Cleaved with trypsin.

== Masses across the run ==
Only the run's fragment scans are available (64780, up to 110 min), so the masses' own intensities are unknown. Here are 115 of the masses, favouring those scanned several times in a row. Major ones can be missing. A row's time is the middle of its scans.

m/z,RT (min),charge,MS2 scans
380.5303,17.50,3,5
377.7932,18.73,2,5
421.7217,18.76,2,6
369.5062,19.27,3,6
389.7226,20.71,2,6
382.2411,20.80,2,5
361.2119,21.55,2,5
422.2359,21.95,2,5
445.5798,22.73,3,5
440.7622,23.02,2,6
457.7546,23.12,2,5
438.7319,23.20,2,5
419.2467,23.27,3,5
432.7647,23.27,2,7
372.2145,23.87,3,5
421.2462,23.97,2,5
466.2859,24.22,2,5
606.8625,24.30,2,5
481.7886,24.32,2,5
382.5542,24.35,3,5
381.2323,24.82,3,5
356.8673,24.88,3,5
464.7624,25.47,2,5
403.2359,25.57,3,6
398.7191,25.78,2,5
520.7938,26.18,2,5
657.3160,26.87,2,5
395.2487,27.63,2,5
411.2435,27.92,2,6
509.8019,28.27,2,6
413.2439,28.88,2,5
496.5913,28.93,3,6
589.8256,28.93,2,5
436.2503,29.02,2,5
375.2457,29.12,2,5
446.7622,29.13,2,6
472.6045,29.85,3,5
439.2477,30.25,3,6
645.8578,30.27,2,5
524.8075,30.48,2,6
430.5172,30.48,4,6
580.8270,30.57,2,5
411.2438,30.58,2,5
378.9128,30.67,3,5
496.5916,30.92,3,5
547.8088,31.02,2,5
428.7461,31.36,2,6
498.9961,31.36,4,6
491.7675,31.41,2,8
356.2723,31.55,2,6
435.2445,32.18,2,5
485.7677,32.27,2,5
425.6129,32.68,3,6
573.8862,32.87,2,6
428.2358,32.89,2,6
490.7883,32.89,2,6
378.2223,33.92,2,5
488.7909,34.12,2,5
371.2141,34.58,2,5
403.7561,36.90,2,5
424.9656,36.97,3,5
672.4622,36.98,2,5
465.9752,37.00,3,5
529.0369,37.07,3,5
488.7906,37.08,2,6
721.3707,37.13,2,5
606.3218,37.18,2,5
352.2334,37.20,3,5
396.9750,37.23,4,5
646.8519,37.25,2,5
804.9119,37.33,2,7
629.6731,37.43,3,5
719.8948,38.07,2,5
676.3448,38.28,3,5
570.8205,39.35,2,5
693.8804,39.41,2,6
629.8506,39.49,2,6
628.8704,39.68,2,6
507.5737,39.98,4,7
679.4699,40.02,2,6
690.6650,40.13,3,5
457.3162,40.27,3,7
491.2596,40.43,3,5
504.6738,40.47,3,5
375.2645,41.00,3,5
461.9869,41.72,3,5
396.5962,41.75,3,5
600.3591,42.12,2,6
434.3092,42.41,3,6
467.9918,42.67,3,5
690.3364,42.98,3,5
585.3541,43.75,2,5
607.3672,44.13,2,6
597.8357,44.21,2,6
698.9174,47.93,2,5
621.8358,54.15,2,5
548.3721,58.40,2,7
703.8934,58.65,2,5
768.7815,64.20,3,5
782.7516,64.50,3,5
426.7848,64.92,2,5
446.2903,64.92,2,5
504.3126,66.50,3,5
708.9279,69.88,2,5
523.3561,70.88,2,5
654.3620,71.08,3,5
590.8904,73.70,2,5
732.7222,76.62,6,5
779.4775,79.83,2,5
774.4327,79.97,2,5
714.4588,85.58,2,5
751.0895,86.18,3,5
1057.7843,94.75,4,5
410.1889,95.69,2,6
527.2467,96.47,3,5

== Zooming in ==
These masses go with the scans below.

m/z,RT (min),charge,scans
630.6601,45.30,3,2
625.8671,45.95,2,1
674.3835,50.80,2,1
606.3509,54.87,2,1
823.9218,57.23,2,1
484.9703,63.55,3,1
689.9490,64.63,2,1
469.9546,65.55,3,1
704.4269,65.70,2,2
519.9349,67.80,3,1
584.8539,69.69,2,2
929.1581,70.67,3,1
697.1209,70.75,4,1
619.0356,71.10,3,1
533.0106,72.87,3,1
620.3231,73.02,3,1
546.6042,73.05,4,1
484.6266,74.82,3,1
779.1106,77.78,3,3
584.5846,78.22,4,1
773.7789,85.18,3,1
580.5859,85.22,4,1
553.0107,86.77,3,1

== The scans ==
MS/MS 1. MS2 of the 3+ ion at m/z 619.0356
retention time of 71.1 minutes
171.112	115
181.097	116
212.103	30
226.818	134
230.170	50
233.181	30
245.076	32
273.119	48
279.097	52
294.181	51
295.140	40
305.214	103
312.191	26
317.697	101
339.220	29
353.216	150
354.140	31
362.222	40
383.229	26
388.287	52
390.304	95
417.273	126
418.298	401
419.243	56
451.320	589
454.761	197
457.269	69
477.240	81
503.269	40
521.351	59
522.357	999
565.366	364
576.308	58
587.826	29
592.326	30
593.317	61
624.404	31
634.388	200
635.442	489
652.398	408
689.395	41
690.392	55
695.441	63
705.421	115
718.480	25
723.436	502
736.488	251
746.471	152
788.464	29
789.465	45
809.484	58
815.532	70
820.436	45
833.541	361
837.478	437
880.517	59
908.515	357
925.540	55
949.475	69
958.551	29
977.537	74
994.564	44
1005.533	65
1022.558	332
Match: [TMTpro]-IFSANANPTLAK[TMTpro] (99%)
Peak identities: {"212.103": "NP internal", "273.119": "SAN internal", "294.181": "PTL-H2O internal", "305.214": "cleaved tag", "312.191": "PTL internal", "383.229": "PTLA internal", "390.304": "a1", "417.273": "y5++", "418.298": "b1", "451.320": "y1", "522.357": "y2", "565.366": "b2", "624.404": "a3", "634.388": "b3-H2O", "635.442": "y3", "652.398": "b3", "695.441": "a4", "705.421": "b4-H2O", "718.480": "y4-H2O", "723.436": "b4", "736.488": "y4", "809.484": "a5", "815.532": "y5-H2O", "833.541": "y5", "837.478": "b5", "880.517": "a6", "908.515": "b6", "994.564": "a7", "1005.533": "b7-NH3", "1022.558": "b7"}

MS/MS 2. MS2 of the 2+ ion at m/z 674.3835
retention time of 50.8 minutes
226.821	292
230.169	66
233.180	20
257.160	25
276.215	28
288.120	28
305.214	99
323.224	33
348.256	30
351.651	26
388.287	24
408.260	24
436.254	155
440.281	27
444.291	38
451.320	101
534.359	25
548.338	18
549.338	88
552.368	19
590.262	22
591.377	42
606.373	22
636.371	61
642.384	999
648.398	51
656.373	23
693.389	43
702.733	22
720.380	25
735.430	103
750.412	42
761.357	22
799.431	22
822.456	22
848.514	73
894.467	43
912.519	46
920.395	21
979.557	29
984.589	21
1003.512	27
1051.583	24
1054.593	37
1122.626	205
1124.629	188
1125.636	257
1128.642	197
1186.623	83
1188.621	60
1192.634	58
Match: [TMTpro]-MLSGGM[Oxidation]K[TMTpro] (90%)
Peak identities: {"305.214": "cleaved tag", "408.260": "a1", "436.254": "b1", "451.320": "y1", "534.359": "y2-CH4SO", "549.338": "b2", "591.377": "y3-CH4SO", "636.371": "b3", "642.384": "p-CH4SO++", "648.398": "y4-CH4SO", "693.389": "b4", "735.430": "y5-CH4SO", "750.412": "b5", "799.431": "y5", "848.514": "y6-CH4SO", "912.519": "y6"}

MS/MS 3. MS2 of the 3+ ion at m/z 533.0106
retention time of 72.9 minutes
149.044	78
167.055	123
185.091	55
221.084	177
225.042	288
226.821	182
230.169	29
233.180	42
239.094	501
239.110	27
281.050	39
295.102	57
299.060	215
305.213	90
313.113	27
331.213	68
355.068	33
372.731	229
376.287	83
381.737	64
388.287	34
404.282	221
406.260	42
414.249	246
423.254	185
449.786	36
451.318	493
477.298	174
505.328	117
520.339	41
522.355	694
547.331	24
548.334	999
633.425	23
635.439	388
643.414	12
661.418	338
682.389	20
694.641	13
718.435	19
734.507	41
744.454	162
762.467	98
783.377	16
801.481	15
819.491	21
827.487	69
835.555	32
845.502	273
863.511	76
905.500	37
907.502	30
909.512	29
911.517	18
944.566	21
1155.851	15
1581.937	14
Match: [TMTpro]-TAAITTVLAK[TMTpro] (99%)
Peak identities: {"305.213": "cleaved tag", "406.260": "b1", "451.318": "y1", "477.298": "b2", "505.328": "y2-NH3", "520.339": "a3", "522.355": "y2", "548.334": "b3", "633.425": "a4", "635.439": "y3", "643.414": "b4-H2O", "661.418": "b4", "734.507": "y4", "744.454": "b5-H2O", "762.467": "b5", "835.555": "y5", "845.502": "b6-H2O", "863.511": "b6", "944.566": "b7-H2O"}

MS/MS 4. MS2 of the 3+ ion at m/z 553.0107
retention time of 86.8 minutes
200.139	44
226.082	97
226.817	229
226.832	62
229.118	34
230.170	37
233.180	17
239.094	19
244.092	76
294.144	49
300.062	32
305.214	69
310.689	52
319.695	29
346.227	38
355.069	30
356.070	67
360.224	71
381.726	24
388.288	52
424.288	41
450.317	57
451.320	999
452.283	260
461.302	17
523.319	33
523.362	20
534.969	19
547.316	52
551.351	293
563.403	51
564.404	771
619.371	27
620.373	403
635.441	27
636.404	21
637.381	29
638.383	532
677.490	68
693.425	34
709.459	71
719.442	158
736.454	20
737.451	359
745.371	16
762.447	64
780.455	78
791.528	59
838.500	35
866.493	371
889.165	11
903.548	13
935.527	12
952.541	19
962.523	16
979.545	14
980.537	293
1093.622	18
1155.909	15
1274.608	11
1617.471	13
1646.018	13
Match: [TMTpro]-FVSVENLLK[TMTpro] (99%)
Peak identities: {"226.082": "EN-H2O internal", "229.118": "VE internal", "244.092": "EN internal", "305.214": "cleaved tag", "424.288": "a1", "451.320": "y1", "452.283": "b1", "523.362": "a2", "551.351": "b2", "564.404": "y2", "620.373": "b3-H2O", "638.383": "b3", "677.490": "y3", "709.459": "a4", "719.442": "b4-H2O", "737.451": "b4", "791.528": "y4", "838.500": "a5", "866.493": "b5", "903.548": "y5-NH3", "952.541": "a6", "962.523": "b6-H2O", "980.537": "b6", "1093.622": "b7"}

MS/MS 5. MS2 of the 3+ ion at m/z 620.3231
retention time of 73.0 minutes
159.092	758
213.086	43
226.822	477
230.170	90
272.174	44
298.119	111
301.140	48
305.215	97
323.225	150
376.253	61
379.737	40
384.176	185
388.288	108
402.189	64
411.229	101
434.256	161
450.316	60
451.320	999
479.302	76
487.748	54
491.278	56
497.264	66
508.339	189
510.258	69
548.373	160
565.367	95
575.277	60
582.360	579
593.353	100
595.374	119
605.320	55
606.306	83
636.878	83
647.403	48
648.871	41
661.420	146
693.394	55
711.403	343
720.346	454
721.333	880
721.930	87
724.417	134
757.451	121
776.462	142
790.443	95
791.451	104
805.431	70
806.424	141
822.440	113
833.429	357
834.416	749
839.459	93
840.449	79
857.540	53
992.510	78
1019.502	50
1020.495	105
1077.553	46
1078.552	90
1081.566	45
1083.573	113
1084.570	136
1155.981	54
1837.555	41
Match: [TMTpro]-EGN[Deamidated]DLWQEMK[TMTpro] (40%); alternatively [TMTpro]-EGNDLWQEMK[TMTpro] isolated at M+1 (30%); alternatively [TMTpro]-EGNDLWQ[Deamidated]EMK[TMTpro] (20%)
Peak identities, assuming the first: {"159.092": "immonium W", "305.215": "cleaved tag", "411.229": "y4-H2O++", "434.256": "b1", "451.320": "y1", "491.278": "b2", "582.360": "y2", "606.306": "b3", "693.394": "y3-H2O", "711.403": "y3", "721.333": "b4", "806.424": "a5", "822.440": "y4-NH3", "834.416": "b5", "839.459": "y4", "1020.495": "b6"}

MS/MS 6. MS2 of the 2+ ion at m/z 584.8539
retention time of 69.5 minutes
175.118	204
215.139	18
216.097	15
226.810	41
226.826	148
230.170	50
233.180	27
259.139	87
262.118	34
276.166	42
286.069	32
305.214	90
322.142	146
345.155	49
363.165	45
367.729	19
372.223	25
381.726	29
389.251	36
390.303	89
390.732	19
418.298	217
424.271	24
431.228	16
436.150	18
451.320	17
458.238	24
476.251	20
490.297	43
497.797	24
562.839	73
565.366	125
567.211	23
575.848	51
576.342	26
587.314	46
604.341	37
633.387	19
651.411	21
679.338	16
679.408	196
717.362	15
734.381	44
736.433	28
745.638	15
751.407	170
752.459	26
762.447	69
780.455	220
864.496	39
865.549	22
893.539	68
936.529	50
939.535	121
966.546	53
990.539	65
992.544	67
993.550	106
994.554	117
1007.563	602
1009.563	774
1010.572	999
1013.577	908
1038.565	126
Match: [TMTpro]-IFNTLTR (99%)
Peak identities: {"175.118": "y1", "259.139": "y2-NH3", "276.166": "y2", "305.214": "cleaved tag", "345.155": "FNT-H2O internal", "363.165": "FNT internal", "372.223": "y3-NH3", "389.251": "y3", "390.303": "a1", "418.298": "b1", "476.251": "FNTL internal", "490.297": "y4", "565.366": "b2", "575.848": "p-H2O++", "576.342": "p-NH3++", "587.314": "y5-NH3", "604.341": "y5", "651.411": "a3", "679.408": "b3", "734.381": "y6-NH3", "751.407": "y6", "752.459": "a4", "762.447": "b4-H2O", "780.455": "b4", "865.549": "a5", "893.539": "b5"}

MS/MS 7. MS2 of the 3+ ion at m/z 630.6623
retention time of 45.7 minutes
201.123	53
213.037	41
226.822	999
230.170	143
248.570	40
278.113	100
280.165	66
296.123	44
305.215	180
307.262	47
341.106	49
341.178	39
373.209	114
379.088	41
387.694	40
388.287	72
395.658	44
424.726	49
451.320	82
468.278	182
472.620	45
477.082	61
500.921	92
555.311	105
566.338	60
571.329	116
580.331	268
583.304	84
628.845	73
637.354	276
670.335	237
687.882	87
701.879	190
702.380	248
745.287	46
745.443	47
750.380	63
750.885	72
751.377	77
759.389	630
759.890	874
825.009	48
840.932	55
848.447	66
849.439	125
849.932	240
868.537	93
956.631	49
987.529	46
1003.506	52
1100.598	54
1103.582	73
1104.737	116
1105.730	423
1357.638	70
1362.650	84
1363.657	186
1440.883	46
Match: none found

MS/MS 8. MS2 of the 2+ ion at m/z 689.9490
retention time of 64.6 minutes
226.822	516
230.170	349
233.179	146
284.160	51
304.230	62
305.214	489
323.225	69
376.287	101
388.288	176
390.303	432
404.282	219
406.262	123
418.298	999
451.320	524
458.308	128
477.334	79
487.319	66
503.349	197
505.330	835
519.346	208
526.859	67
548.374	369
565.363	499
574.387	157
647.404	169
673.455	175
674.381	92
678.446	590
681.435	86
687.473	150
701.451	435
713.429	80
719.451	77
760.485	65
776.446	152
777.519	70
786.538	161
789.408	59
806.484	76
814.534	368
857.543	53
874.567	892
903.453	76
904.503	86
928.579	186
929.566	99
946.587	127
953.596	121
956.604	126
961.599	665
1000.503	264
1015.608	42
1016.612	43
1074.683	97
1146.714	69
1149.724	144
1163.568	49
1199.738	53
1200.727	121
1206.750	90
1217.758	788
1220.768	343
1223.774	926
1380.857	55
Match: [TMTpro]-LSPVLNK[TMTpro] (99%)
Peak identities: {"284.160": "SPV internal", "305.214": "cleaved tag", "390.303": "a1", "418.298": "b1", "451.320": "y1", "477.334": "a2", "487.319": "b2-H2O", "505.330": "b2", "565.363": "y2", "574.387": "a3", "673.455": "a4", "678.446": "y3", "681.435": "p-NH3++", "701.451": "b4", "760.485": "y4-NH3", "777.519": "y4", "786.538": "a5", "814.534": "b5", "857.543": "y5-NH3", "874.567": "y5", "928.579": "b6", "961.599": "y6"}
Probably co-isolated: [TMTpro]-TLQEQYPNDTDLLGR (3+), giving y4 458.308, b2 519.346, b3 647.404, y6 674.381, b4 776.446, y7 789.408, y8 903.453, b5 904.503, y9 1000.503, y10 1163.568

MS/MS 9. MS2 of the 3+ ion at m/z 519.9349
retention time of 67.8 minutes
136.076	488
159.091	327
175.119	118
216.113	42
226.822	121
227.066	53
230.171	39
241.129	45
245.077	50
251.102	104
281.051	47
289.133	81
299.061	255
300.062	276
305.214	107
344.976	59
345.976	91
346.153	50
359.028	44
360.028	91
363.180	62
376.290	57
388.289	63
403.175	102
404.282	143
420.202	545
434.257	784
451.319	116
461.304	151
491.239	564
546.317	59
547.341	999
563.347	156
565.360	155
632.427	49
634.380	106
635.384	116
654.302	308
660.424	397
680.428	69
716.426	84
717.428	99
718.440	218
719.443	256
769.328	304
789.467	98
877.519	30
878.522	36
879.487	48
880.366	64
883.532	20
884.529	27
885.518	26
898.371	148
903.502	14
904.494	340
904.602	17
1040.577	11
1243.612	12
Match: [TMTpro]-EILEDYAGGMR (99%)
Peak identities: {"136.076": "immonium Y", "175.119": "y1", "227.066": "ED-H2O internal", "245.077": "ED internal", "289.133": "y2-NH3", "305.214": "cleaved tag", "346.153": "y3-NH3", "363.180": "y3", "403.175": "y4-NH3", "420.202": "y4", "434.257": "b1", "491.239": "y5", "547.341": "b2", "632.427": "a3", "654.302": "y6", "660.424": "b3", "769.328": "y7", "789.467": "b4", "880.366": "y8-H2O", "898.371": "y8", "904.494": "b5"}

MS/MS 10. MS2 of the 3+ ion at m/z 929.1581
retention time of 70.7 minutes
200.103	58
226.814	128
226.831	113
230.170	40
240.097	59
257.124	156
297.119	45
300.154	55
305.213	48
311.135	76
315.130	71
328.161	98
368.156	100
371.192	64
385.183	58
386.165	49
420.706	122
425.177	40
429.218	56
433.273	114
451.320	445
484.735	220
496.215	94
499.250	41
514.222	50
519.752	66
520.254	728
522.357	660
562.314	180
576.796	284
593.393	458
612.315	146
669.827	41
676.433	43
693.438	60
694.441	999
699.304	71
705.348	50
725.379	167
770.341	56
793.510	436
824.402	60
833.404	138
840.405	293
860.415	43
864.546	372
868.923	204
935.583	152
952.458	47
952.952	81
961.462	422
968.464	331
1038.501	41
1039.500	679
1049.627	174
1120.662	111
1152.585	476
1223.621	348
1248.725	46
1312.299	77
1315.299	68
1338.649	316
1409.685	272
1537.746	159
Match: [TMTpro]-QEYDQALADAQQANAAVTAAK[TMTpro] (99%)
Peak identities: {"200.103": "QA internal", "257.124": "QQ internal", "300.154": "LAD internal", "305.213": "cleaved tag", "315.130": "DQA internal", "328.161": "AQQ internal", "371.192": "ALAD internal", "385.183": "QANA internal", "386.165": "ADAQ internal", "433.273": "b1", "451.320": "y1", "522.357": "y2", "562.314": "b2", "593.393": "y3", "676.433": "y4-H2O", "694.441": "y4", "725.379": "b3", "793.510": "y5", "840.405": "b4", "864.546": "y6", "935.583": "y7", "968.464": "b5", "1039.500": "b6", "1049.627": "y8", "1120.662": "y9", "1152.585": "b7", "1223.621": "b8", "1248.725": "y10", "1338.649": "b9", "1409.685": "b10", "1537.746": "b11"}

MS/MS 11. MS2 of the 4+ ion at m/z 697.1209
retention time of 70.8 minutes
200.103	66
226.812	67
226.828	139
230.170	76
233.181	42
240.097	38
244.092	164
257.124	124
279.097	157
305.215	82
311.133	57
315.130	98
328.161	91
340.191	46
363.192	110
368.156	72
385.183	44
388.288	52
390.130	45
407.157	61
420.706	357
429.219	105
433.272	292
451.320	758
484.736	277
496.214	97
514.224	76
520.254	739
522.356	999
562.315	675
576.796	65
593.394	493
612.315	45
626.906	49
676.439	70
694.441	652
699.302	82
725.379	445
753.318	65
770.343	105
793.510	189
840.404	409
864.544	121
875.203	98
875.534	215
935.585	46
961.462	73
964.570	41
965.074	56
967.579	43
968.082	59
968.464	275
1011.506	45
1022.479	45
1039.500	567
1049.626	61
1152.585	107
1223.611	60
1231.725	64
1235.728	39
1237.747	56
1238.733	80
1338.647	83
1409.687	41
The same neutral mass as scan 10, at another charge and at about the same time. Recurring here: scan 10's y1, y2, y3, y4, y5, y6, y7 and y8.
Match: [TMTpro]-QEYDQALADAQQANAAVTAAK[TMTpro] (99%)
Peak identities: {"200.103": "QA internal", "244.092": "DQ internal", "257.124": "QQ internal", "279.097": "YD internal", "305.215": "cleaved tag", "315.130": "DQA internal", "328.161": "AQQ internal", "385.183": "QANA internal", "407.157": "YDQ internal", "433.272": "b1", "451.320": "y1", "522.356": "y2", "562.315": "b2", "593.394": "y3", "694.441": "y4", "725.379": "b3", "793.510": "y5", "840.404": "b4", "864.544": "y6", "935.585": "y7", "968.464": "b5", "1011.506": "a6", "1022.479": "b6-NH3", "1039.500": "b6", "1049.626": "y8", "1152.585": "b7", "1223.611": "b8", "1338.647": "b9", "1409.687": "b10"}

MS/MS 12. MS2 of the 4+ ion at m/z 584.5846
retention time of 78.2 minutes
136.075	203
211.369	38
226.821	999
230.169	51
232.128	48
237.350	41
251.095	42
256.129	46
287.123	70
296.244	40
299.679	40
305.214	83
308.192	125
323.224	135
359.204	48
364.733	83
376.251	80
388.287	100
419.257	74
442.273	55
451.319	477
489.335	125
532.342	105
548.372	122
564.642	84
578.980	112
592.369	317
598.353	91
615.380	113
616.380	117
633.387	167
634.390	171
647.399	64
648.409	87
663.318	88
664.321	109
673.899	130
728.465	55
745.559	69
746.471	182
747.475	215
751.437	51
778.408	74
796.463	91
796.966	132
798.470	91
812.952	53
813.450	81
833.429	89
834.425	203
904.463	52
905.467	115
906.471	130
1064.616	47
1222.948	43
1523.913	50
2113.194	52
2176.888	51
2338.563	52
Match: [TMTpro]-AIFDK[TMTpro]YYDLM[Oxidation]K[TMTpro] (99%)
Peak identities: {"136.075": "immonium Y", "299.679": "y2++", "305.214": "cleaved tag", "376.251": "b1", "451.319": "y1", "489.335": "b2", "592.369": "b5++", "598.353": "y2", "673.899": "b6++", "751.437": "b4", "812.952": "b8++", "813.450": "b8++ 13C"}

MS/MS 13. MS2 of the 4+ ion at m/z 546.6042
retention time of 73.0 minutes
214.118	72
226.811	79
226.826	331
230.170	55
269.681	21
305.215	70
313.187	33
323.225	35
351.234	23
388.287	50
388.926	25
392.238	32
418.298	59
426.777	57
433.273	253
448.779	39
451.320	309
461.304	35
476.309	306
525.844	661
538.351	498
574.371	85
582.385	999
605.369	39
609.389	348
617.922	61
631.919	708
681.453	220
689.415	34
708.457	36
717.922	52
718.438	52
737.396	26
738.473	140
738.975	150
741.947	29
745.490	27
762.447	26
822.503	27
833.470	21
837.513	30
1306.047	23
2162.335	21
Match: [TMTpro]-DK[TMTpro]VVLVVNVASK[TMTpro] (99%)
Peak identities: {"214.118": "VN internal", "269.681": "y2++", "305.215": "cleaved tag", "313.187": "VVN internal", "426.777": "b2++", "451.320": "y1", "476.309": "b3++", "525.844": "b4++", "538.351": "y2", "582.385": "b5++", "609.389": "y3", "631.919": "b6++", "681.453": "b7++", "708.457": "y4", "738.473": "b8++", "738.975": "b8++ 13C", "822.503": "y5"}

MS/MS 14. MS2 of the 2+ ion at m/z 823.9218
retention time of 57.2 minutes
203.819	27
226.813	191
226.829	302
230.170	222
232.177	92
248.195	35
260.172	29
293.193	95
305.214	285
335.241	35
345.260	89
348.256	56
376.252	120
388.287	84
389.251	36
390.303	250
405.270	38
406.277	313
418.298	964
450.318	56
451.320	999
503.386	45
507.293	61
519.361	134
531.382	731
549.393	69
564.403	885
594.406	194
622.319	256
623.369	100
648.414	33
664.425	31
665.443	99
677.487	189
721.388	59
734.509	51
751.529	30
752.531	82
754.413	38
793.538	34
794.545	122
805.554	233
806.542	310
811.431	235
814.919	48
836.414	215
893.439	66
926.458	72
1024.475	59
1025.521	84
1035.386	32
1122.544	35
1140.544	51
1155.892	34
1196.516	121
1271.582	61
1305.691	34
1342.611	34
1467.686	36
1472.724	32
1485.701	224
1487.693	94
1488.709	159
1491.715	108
Match: [TMTpro]-AMDVDGMGDK[TMTpro] (99%)
Peak identities: {"305.214": "cleaved tag", "348.256": "a1", "376.252": "b1", "451.320": "y1", "507.293": "b2", "622.319": "b3", "623.369": "y3", "721.388": "b4", "754.413": "y4", "811.431": "y5", "814.919": "p-H2O++", "836.414": "b5", "893.439": "b6", "926.458": "y6", "1024.475": "b7", "1025.521": "y7", "1122.544": "y8-H2O", "1140.544": "y8", "1196.516": "b9", "1271.582": "y9"}

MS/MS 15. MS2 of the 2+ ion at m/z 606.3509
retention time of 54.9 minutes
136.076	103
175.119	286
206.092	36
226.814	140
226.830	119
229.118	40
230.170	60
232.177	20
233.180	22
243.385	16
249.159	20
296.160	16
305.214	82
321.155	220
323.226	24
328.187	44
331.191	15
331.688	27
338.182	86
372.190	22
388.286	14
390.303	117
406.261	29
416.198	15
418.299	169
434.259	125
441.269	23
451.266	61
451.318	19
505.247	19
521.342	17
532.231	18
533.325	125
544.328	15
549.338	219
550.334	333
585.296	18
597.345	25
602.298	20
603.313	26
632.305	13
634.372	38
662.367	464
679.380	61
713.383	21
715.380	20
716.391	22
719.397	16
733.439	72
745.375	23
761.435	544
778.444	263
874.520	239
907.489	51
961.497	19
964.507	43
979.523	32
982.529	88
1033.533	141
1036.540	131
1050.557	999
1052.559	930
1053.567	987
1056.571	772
Match: [TMTpro]-EVEVIYR (99%)
Peak identities: {"136.076": "immonium Y", "175.119": "y1", "305.214": "cleaved tag", "321.155": "y2-NH3", "328.187": "VEV internal", "338.182": "y2", "406.261": "a1", "434.259": "b1", "441.269": "VEVI internal", "451.266": "y3", "533.325": "b2", "550.334": "y4", "597.345": "p-H2O++", "634.372": "a3", "662.367": "b3", "679.380": "y5", "733.439": "a4", "761.435": "b4", "778.444": "y6", "874.520": "b5"}

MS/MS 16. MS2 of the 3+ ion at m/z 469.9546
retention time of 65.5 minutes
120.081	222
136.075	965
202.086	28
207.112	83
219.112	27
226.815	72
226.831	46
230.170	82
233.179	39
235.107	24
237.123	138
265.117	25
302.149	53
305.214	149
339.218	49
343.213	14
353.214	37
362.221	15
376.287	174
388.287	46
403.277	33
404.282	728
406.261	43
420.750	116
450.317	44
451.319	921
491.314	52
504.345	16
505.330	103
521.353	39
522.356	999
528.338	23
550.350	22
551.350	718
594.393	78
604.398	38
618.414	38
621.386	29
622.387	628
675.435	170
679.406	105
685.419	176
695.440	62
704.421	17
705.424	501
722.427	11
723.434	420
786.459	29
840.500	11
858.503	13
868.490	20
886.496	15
Match: [TMTpro]-VFATYAK[TMTpro] (99%)
Peak identities: {"120.081": "immonium F", "136.075": "immonium Y", "207.112": "YA-CO internal", "219.112": "FA internal", "235.107": "YA internal", "237.123": "TY-CO internal", "265.117": "TY internal", "305.214": "cleaved tag", "343.213": "y3++", "376.287": "a1", "404.282": "b1", "451.319": "y1", "504.345": "y2-H2O", "505.330": "y2-NH3", "522.356": "y2", "551.350": "b2", "594.393": "a3", "622.387": "b3", "685.419": "y3", "695.440": "a4", "705.424": "b4-H2O", "723.434": "b4", "786.459": "y4", "858.503": "a5", "868.490": "b5-H2O", "886.496": "b5"}

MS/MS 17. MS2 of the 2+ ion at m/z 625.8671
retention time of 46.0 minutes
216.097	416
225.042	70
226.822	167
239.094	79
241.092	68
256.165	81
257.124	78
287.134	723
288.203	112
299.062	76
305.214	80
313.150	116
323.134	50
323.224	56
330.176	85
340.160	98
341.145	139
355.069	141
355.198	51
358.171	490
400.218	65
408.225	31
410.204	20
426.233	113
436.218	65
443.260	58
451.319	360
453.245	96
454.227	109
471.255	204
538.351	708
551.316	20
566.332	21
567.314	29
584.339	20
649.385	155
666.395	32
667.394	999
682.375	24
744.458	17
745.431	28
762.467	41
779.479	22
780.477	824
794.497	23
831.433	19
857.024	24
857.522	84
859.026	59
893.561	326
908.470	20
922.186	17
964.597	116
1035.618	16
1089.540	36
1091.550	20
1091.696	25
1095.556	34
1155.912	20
Match: TNAALIESK[TMTpro] (99%)
Peak identities: {"216.097": "b2", "256.165": "AAL internal", "257.124": "NAA internal", "287.134": "b3", "305.214": "cleaved tag", "330.176": "a4", "340.160": "b4-H2O", "341.145": "b4-NH3", "358.171": "b4", "443.260": "a5", "451.319": "y1", "453.245": "b5-H2O", "454.227": "b5-NH3", "471.255": "b5", "538.351": "y2", "566.332": "b6-H2O", "567.314": "b6-NH3", "584.339": "b6", "649.385": "y3-H2O", "667.394": "y3", "762.467": "y4-H2O", "780.477": "y4", "893.561": "y5", "964.597": "y6"}

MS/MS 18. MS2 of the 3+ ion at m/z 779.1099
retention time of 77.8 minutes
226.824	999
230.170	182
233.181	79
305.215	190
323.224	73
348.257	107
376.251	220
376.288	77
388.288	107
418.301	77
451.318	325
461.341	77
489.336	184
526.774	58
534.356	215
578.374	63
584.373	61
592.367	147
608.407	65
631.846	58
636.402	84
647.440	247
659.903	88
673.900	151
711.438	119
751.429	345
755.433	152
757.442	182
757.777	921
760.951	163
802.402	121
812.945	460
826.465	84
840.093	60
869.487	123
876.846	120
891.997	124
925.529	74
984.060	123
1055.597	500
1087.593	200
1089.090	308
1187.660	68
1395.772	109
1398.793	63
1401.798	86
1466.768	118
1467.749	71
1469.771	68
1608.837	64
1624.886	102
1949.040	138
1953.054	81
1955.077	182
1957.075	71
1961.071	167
Same neutral mass as scan 12, at another charge and at about the same time. Shared peaks include that scan's b1, b2, b4, b5++, b6++, b8++ and y1.
Match: [TMTpro]-AIFDK[TMTpro]YYDLM[Oxidation]K[TMTpro] (99%)
Peak identities: {"305.215": "cleaved tag", "348.257": "a1", "376.251": "b1", "451.318": "y1", "461.341": "a2", "489.336": "b2", "534.356": "y2-CH4SO", "592.367": "b5++", "608.407": "a3", "636.402": "b3", "647.440": "y3-CH4SO", "673.900": "b6++", "711.438": "y3", "751.429": "b4", "755.433": "b7++", "757.777": "p-CH4SO+++", "812.945": "b8++", "826.465": "y4", "869.487": "b9++", "925.529": "y5-CH4SO", "1624.886": "b8"}

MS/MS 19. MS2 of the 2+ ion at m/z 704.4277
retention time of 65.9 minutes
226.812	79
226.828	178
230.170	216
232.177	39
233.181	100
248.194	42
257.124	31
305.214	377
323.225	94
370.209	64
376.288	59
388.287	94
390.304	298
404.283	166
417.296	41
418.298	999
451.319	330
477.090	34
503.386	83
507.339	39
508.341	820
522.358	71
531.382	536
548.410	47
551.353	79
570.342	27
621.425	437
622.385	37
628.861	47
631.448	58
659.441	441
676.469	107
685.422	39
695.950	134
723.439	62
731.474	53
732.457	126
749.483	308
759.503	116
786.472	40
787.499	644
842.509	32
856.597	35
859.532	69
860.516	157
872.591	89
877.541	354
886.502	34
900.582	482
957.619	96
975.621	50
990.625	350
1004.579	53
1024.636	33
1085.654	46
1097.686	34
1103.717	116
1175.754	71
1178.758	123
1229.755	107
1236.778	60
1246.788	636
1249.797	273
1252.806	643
Same neutral mass as scan 16, at another charge and at about the same time. Shared peaks include scan 16's b2, b3, b4, b5, y1, y2, y3 and y4.
Match: [TMTpro]-VFATYAK[TMTpro] (90%)
Peak identities: {"305.214": "cleaved tag", "376.288": "a1", "404.283": "b1", "451.319": "y1", "522.358": "y2", "551.353": "b2", "622.385": "b3", "685.422": "y3", "723.439": "b4", "786.472": "y4", "886.502": "b5", "1004.579": "y6"}

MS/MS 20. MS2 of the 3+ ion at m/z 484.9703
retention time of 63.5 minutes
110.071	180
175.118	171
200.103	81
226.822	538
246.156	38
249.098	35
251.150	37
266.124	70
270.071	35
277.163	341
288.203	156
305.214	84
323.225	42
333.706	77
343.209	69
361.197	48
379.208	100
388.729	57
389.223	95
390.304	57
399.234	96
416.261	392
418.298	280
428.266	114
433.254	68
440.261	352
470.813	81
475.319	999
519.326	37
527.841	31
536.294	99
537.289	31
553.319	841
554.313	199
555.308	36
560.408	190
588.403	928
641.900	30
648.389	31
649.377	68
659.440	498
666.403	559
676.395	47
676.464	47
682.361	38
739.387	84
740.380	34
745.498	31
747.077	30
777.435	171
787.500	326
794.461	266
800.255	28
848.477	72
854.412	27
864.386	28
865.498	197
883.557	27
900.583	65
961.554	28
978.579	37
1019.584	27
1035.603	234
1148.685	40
Match: [TMTpro]-LGLAQLHQLR (99%)
Peak identities: {"110.071": "immonium H", "175.118": "y1", "200.103": "AQ internal", "251.150": "LH internal", "266.124": "HQ internal", "277.163": "y4++", "288.203": "y2", "305.214": "cleaved tag", "333.706": "y5++", "379.208": "QLH internal", "389.223": "y6-NH3++", "390.304": "a1", "399.234": "y3-NH3", "416.261": "y3", "418.298": "b1", "433.254": "y7++", "475.319": "b2", "519.326": "b7++", "536.294": "y4-NH3", "553.319": "y4", "560.408": "a3", "588.403": "b3", "649.377": "y5-NH3", "659.440": "b4", "666.403": "y5", "777.435": "y6-NH3", "787.500": "b5", "794.461": "y6", "848.477": "y7-NH3", "865.498": "y7", "883.557": "b6-NH3", "900.583": "b6", "961.554": "y8-NH3", "978.579": "y8", "1035.603": "y9"}

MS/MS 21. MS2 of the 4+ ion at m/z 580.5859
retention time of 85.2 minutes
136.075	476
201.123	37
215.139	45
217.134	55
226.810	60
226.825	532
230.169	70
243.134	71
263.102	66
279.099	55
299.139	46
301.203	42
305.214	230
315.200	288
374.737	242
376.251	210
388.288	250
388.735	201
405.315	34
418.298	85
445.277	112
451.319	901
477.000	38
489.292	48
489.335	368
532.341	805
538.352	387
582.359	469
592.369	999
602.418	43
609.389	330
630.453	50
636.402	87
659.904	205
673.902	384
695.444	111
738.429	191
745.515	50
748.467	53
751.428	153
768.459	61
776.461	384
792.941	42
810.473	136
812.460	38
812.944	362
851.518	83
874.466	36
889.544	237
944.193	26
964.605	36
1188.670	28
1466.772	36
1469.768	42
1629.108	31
Against scan 18, the neutral mass is about 15.99 Da lighter. The peaks in common include that scan's b1, b2, b3, b4, b5++, b6++, b8++ and y1. Moved by the same mass: scan 18's y3 to 695.444, y4 to 810.473.
Match: [TMTpro]-AIFDK[TMTpro]YYDLMK[TMTpro] (99%)
Peak identities: {"136.075": "immonium Y", "263.102": "FD internal", "279.099": "YD internal", "305.214": "cleaved tag", "376.251": "b1", "451.319": "y1", "489.335": "b2", "582.359": "y2", "592.369": "b5++", "636.402": "b3", "673.902": "b6++", "695.444": "y3", "751.428": "b4", "810.473": "y4", "812.944": "b8++", "874.466": "DK[TMTpro]YY internal"}

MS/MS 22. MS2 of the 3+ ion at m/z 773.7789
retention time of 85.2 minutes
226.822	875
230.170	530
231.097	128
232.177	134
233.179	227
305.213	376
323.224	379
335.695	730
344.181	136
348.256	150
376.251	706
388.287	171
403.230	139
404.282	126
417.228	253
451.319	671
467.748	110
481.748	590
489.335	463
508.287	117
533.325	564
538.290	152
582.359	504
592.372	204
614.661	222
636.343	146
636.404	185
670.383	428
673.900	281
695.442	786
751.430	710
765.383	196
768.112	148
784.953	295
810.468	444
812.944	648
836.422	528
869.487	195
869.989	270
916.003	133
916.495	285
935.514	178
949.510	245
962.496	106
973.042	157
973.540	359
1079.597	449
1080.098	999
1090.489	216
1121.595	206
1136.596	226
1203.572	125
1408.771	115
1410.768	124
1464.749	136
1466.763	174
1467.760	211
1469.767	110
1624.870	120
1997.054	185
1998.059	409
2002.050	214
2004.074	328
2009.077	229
The same neutral mass as scan 21, in a different charge state and at about the same time. Recurring here: that scan's b4, b5++, b6++, b8++, y1, y2, y3 and y4.
Match: [TMTpro]-AIFDK[TMTpro]YYDLMK[TMTpro] (99%)
Peak identities: {"305.213": "cleaved tag", "348.256": "a1", "376.251": "b1", "451.319": "y1", "489.335": "b2", "582.359": "y2", "592.372": "b5++", "636.404": "b3", "673.900": "b6++", "695.442": "y3", "751.430": "b4", "784.953": "y7++", "810.468": "y4", "812.944": "b8++", "869.487": "b9++", "869.989": "b9++ 13C", "916.003": "y9++", "973.540": "y5", "1136.596": "y6", "1624.870": "b8"}

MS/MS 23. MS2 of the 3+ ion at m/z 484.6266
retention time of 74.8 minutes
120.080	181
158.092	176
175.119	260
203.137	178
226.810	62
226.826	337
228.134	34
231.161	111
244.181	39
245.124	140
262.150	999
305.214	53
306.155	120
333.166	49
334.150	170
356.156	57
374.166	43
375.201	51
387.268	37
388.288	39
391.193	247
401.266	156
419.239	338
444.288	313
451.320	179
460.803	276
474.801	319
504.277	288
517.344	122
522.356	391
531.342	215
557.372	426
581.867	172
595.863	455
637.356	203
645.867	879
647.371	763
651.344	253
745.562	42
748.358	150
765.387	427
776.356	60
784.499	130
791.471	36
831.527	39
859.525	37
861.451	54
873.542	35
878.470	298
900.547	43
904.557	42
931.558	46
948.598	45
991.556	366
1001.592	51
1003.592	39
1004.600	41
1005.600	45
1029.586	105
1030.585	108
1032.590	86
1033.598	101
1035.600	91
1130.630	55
Match: [TMTpro]-RLLNFLESR (99%)
Peak identities: {"120.080": "immonium F", "158.092": "y1-NH3", "175.119": "y1", "228.134": "LN internal", "231.161": "b1++", "245.124": "y2-NH3", "262.150": "y2", "305.214": "cleaved tag", "374.166": "y3-NH3", "375.201": "LNF internal", "391.193": "y3", "401.266": "b4++", "474.801": "b5++", "504.277": "y4", "531.342": "b6++", "557.372": "b2-NH3", "595.863": "b7++", "651.344": "y5", "748.358": "y6-NH3", "765.387": "y6", "784.499": "b4-NH3", "861.451": "y7-NH3", "878.470": "y7", "931.558": "b5-NH3", "948.598": "b5", "991.556": "y8"}

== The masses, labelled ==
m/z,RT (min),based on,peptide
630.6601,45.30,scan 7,unknown
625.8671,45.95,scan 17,TNAALIESK[TMTpro]
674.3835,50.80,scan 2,[TMTpro]-MLSGGM[Oxidation]K[TMTpro]
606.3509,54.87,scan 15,[TMTpro]-EVEVIYR
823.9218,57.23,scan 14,[TMTpro]-AMDVDGMGDK[TMTpro]
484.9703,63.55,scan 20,[TMTpro]-LGLAQLHQLR
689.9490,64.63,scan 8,[TMTpro]-LSPVLNK[TMTpro]
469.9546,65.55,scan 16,[TMTpro]-VFATYAK[TMTpro]
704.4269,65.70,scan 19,[TMTpro]-VFATYAK[TMTpro]
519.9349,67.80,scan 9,[TMTpro]-EILEDYAGGMR
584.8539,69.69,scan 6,[TMTpro]-IFNTLTR
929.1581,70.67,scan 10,[TMTpro]-QEYDQALADAQQANAAVTAAK[TMTpro]
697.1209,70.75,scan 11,[TMTpro]-QEYDQALADAQQANAAVTAAK[TMTpro]
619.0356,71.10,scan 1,[TMTpro]-IFSANANPTLAK[TMTpro]
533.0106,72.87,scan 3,[TMTpro]-TAAITTVLAK[TMTpro]
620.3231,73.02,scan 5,[TMTpro]-EGN[Deamidated]DLWQEMK[TMTpro] (uncertain)
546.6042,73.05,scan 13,[TMTpro]-DK[TMTpro]VVLVVNVASK[TMTpro]
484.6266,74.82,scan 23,[TMTpro]-RLLNFLESR
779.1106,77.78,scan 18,[TMTpro]-AIFDK[TMTpro]YYDLM[Oxidation]K[TMTpro]
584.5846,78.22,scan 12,[TMTpro]-AIFDK[TMTpro]YYDLM[Oxidation]K[TMTpro]
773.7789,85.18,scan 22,[TMTpro]-AIFDK[TMTpro]YYDLMK[TMTpro]
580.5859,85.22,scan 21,[TMTpro]-AIFDK[TMTpro]YYDLMK[TMTpro]
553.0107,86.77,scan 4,[TMTpro]-FVSVENLLK[TMTpro]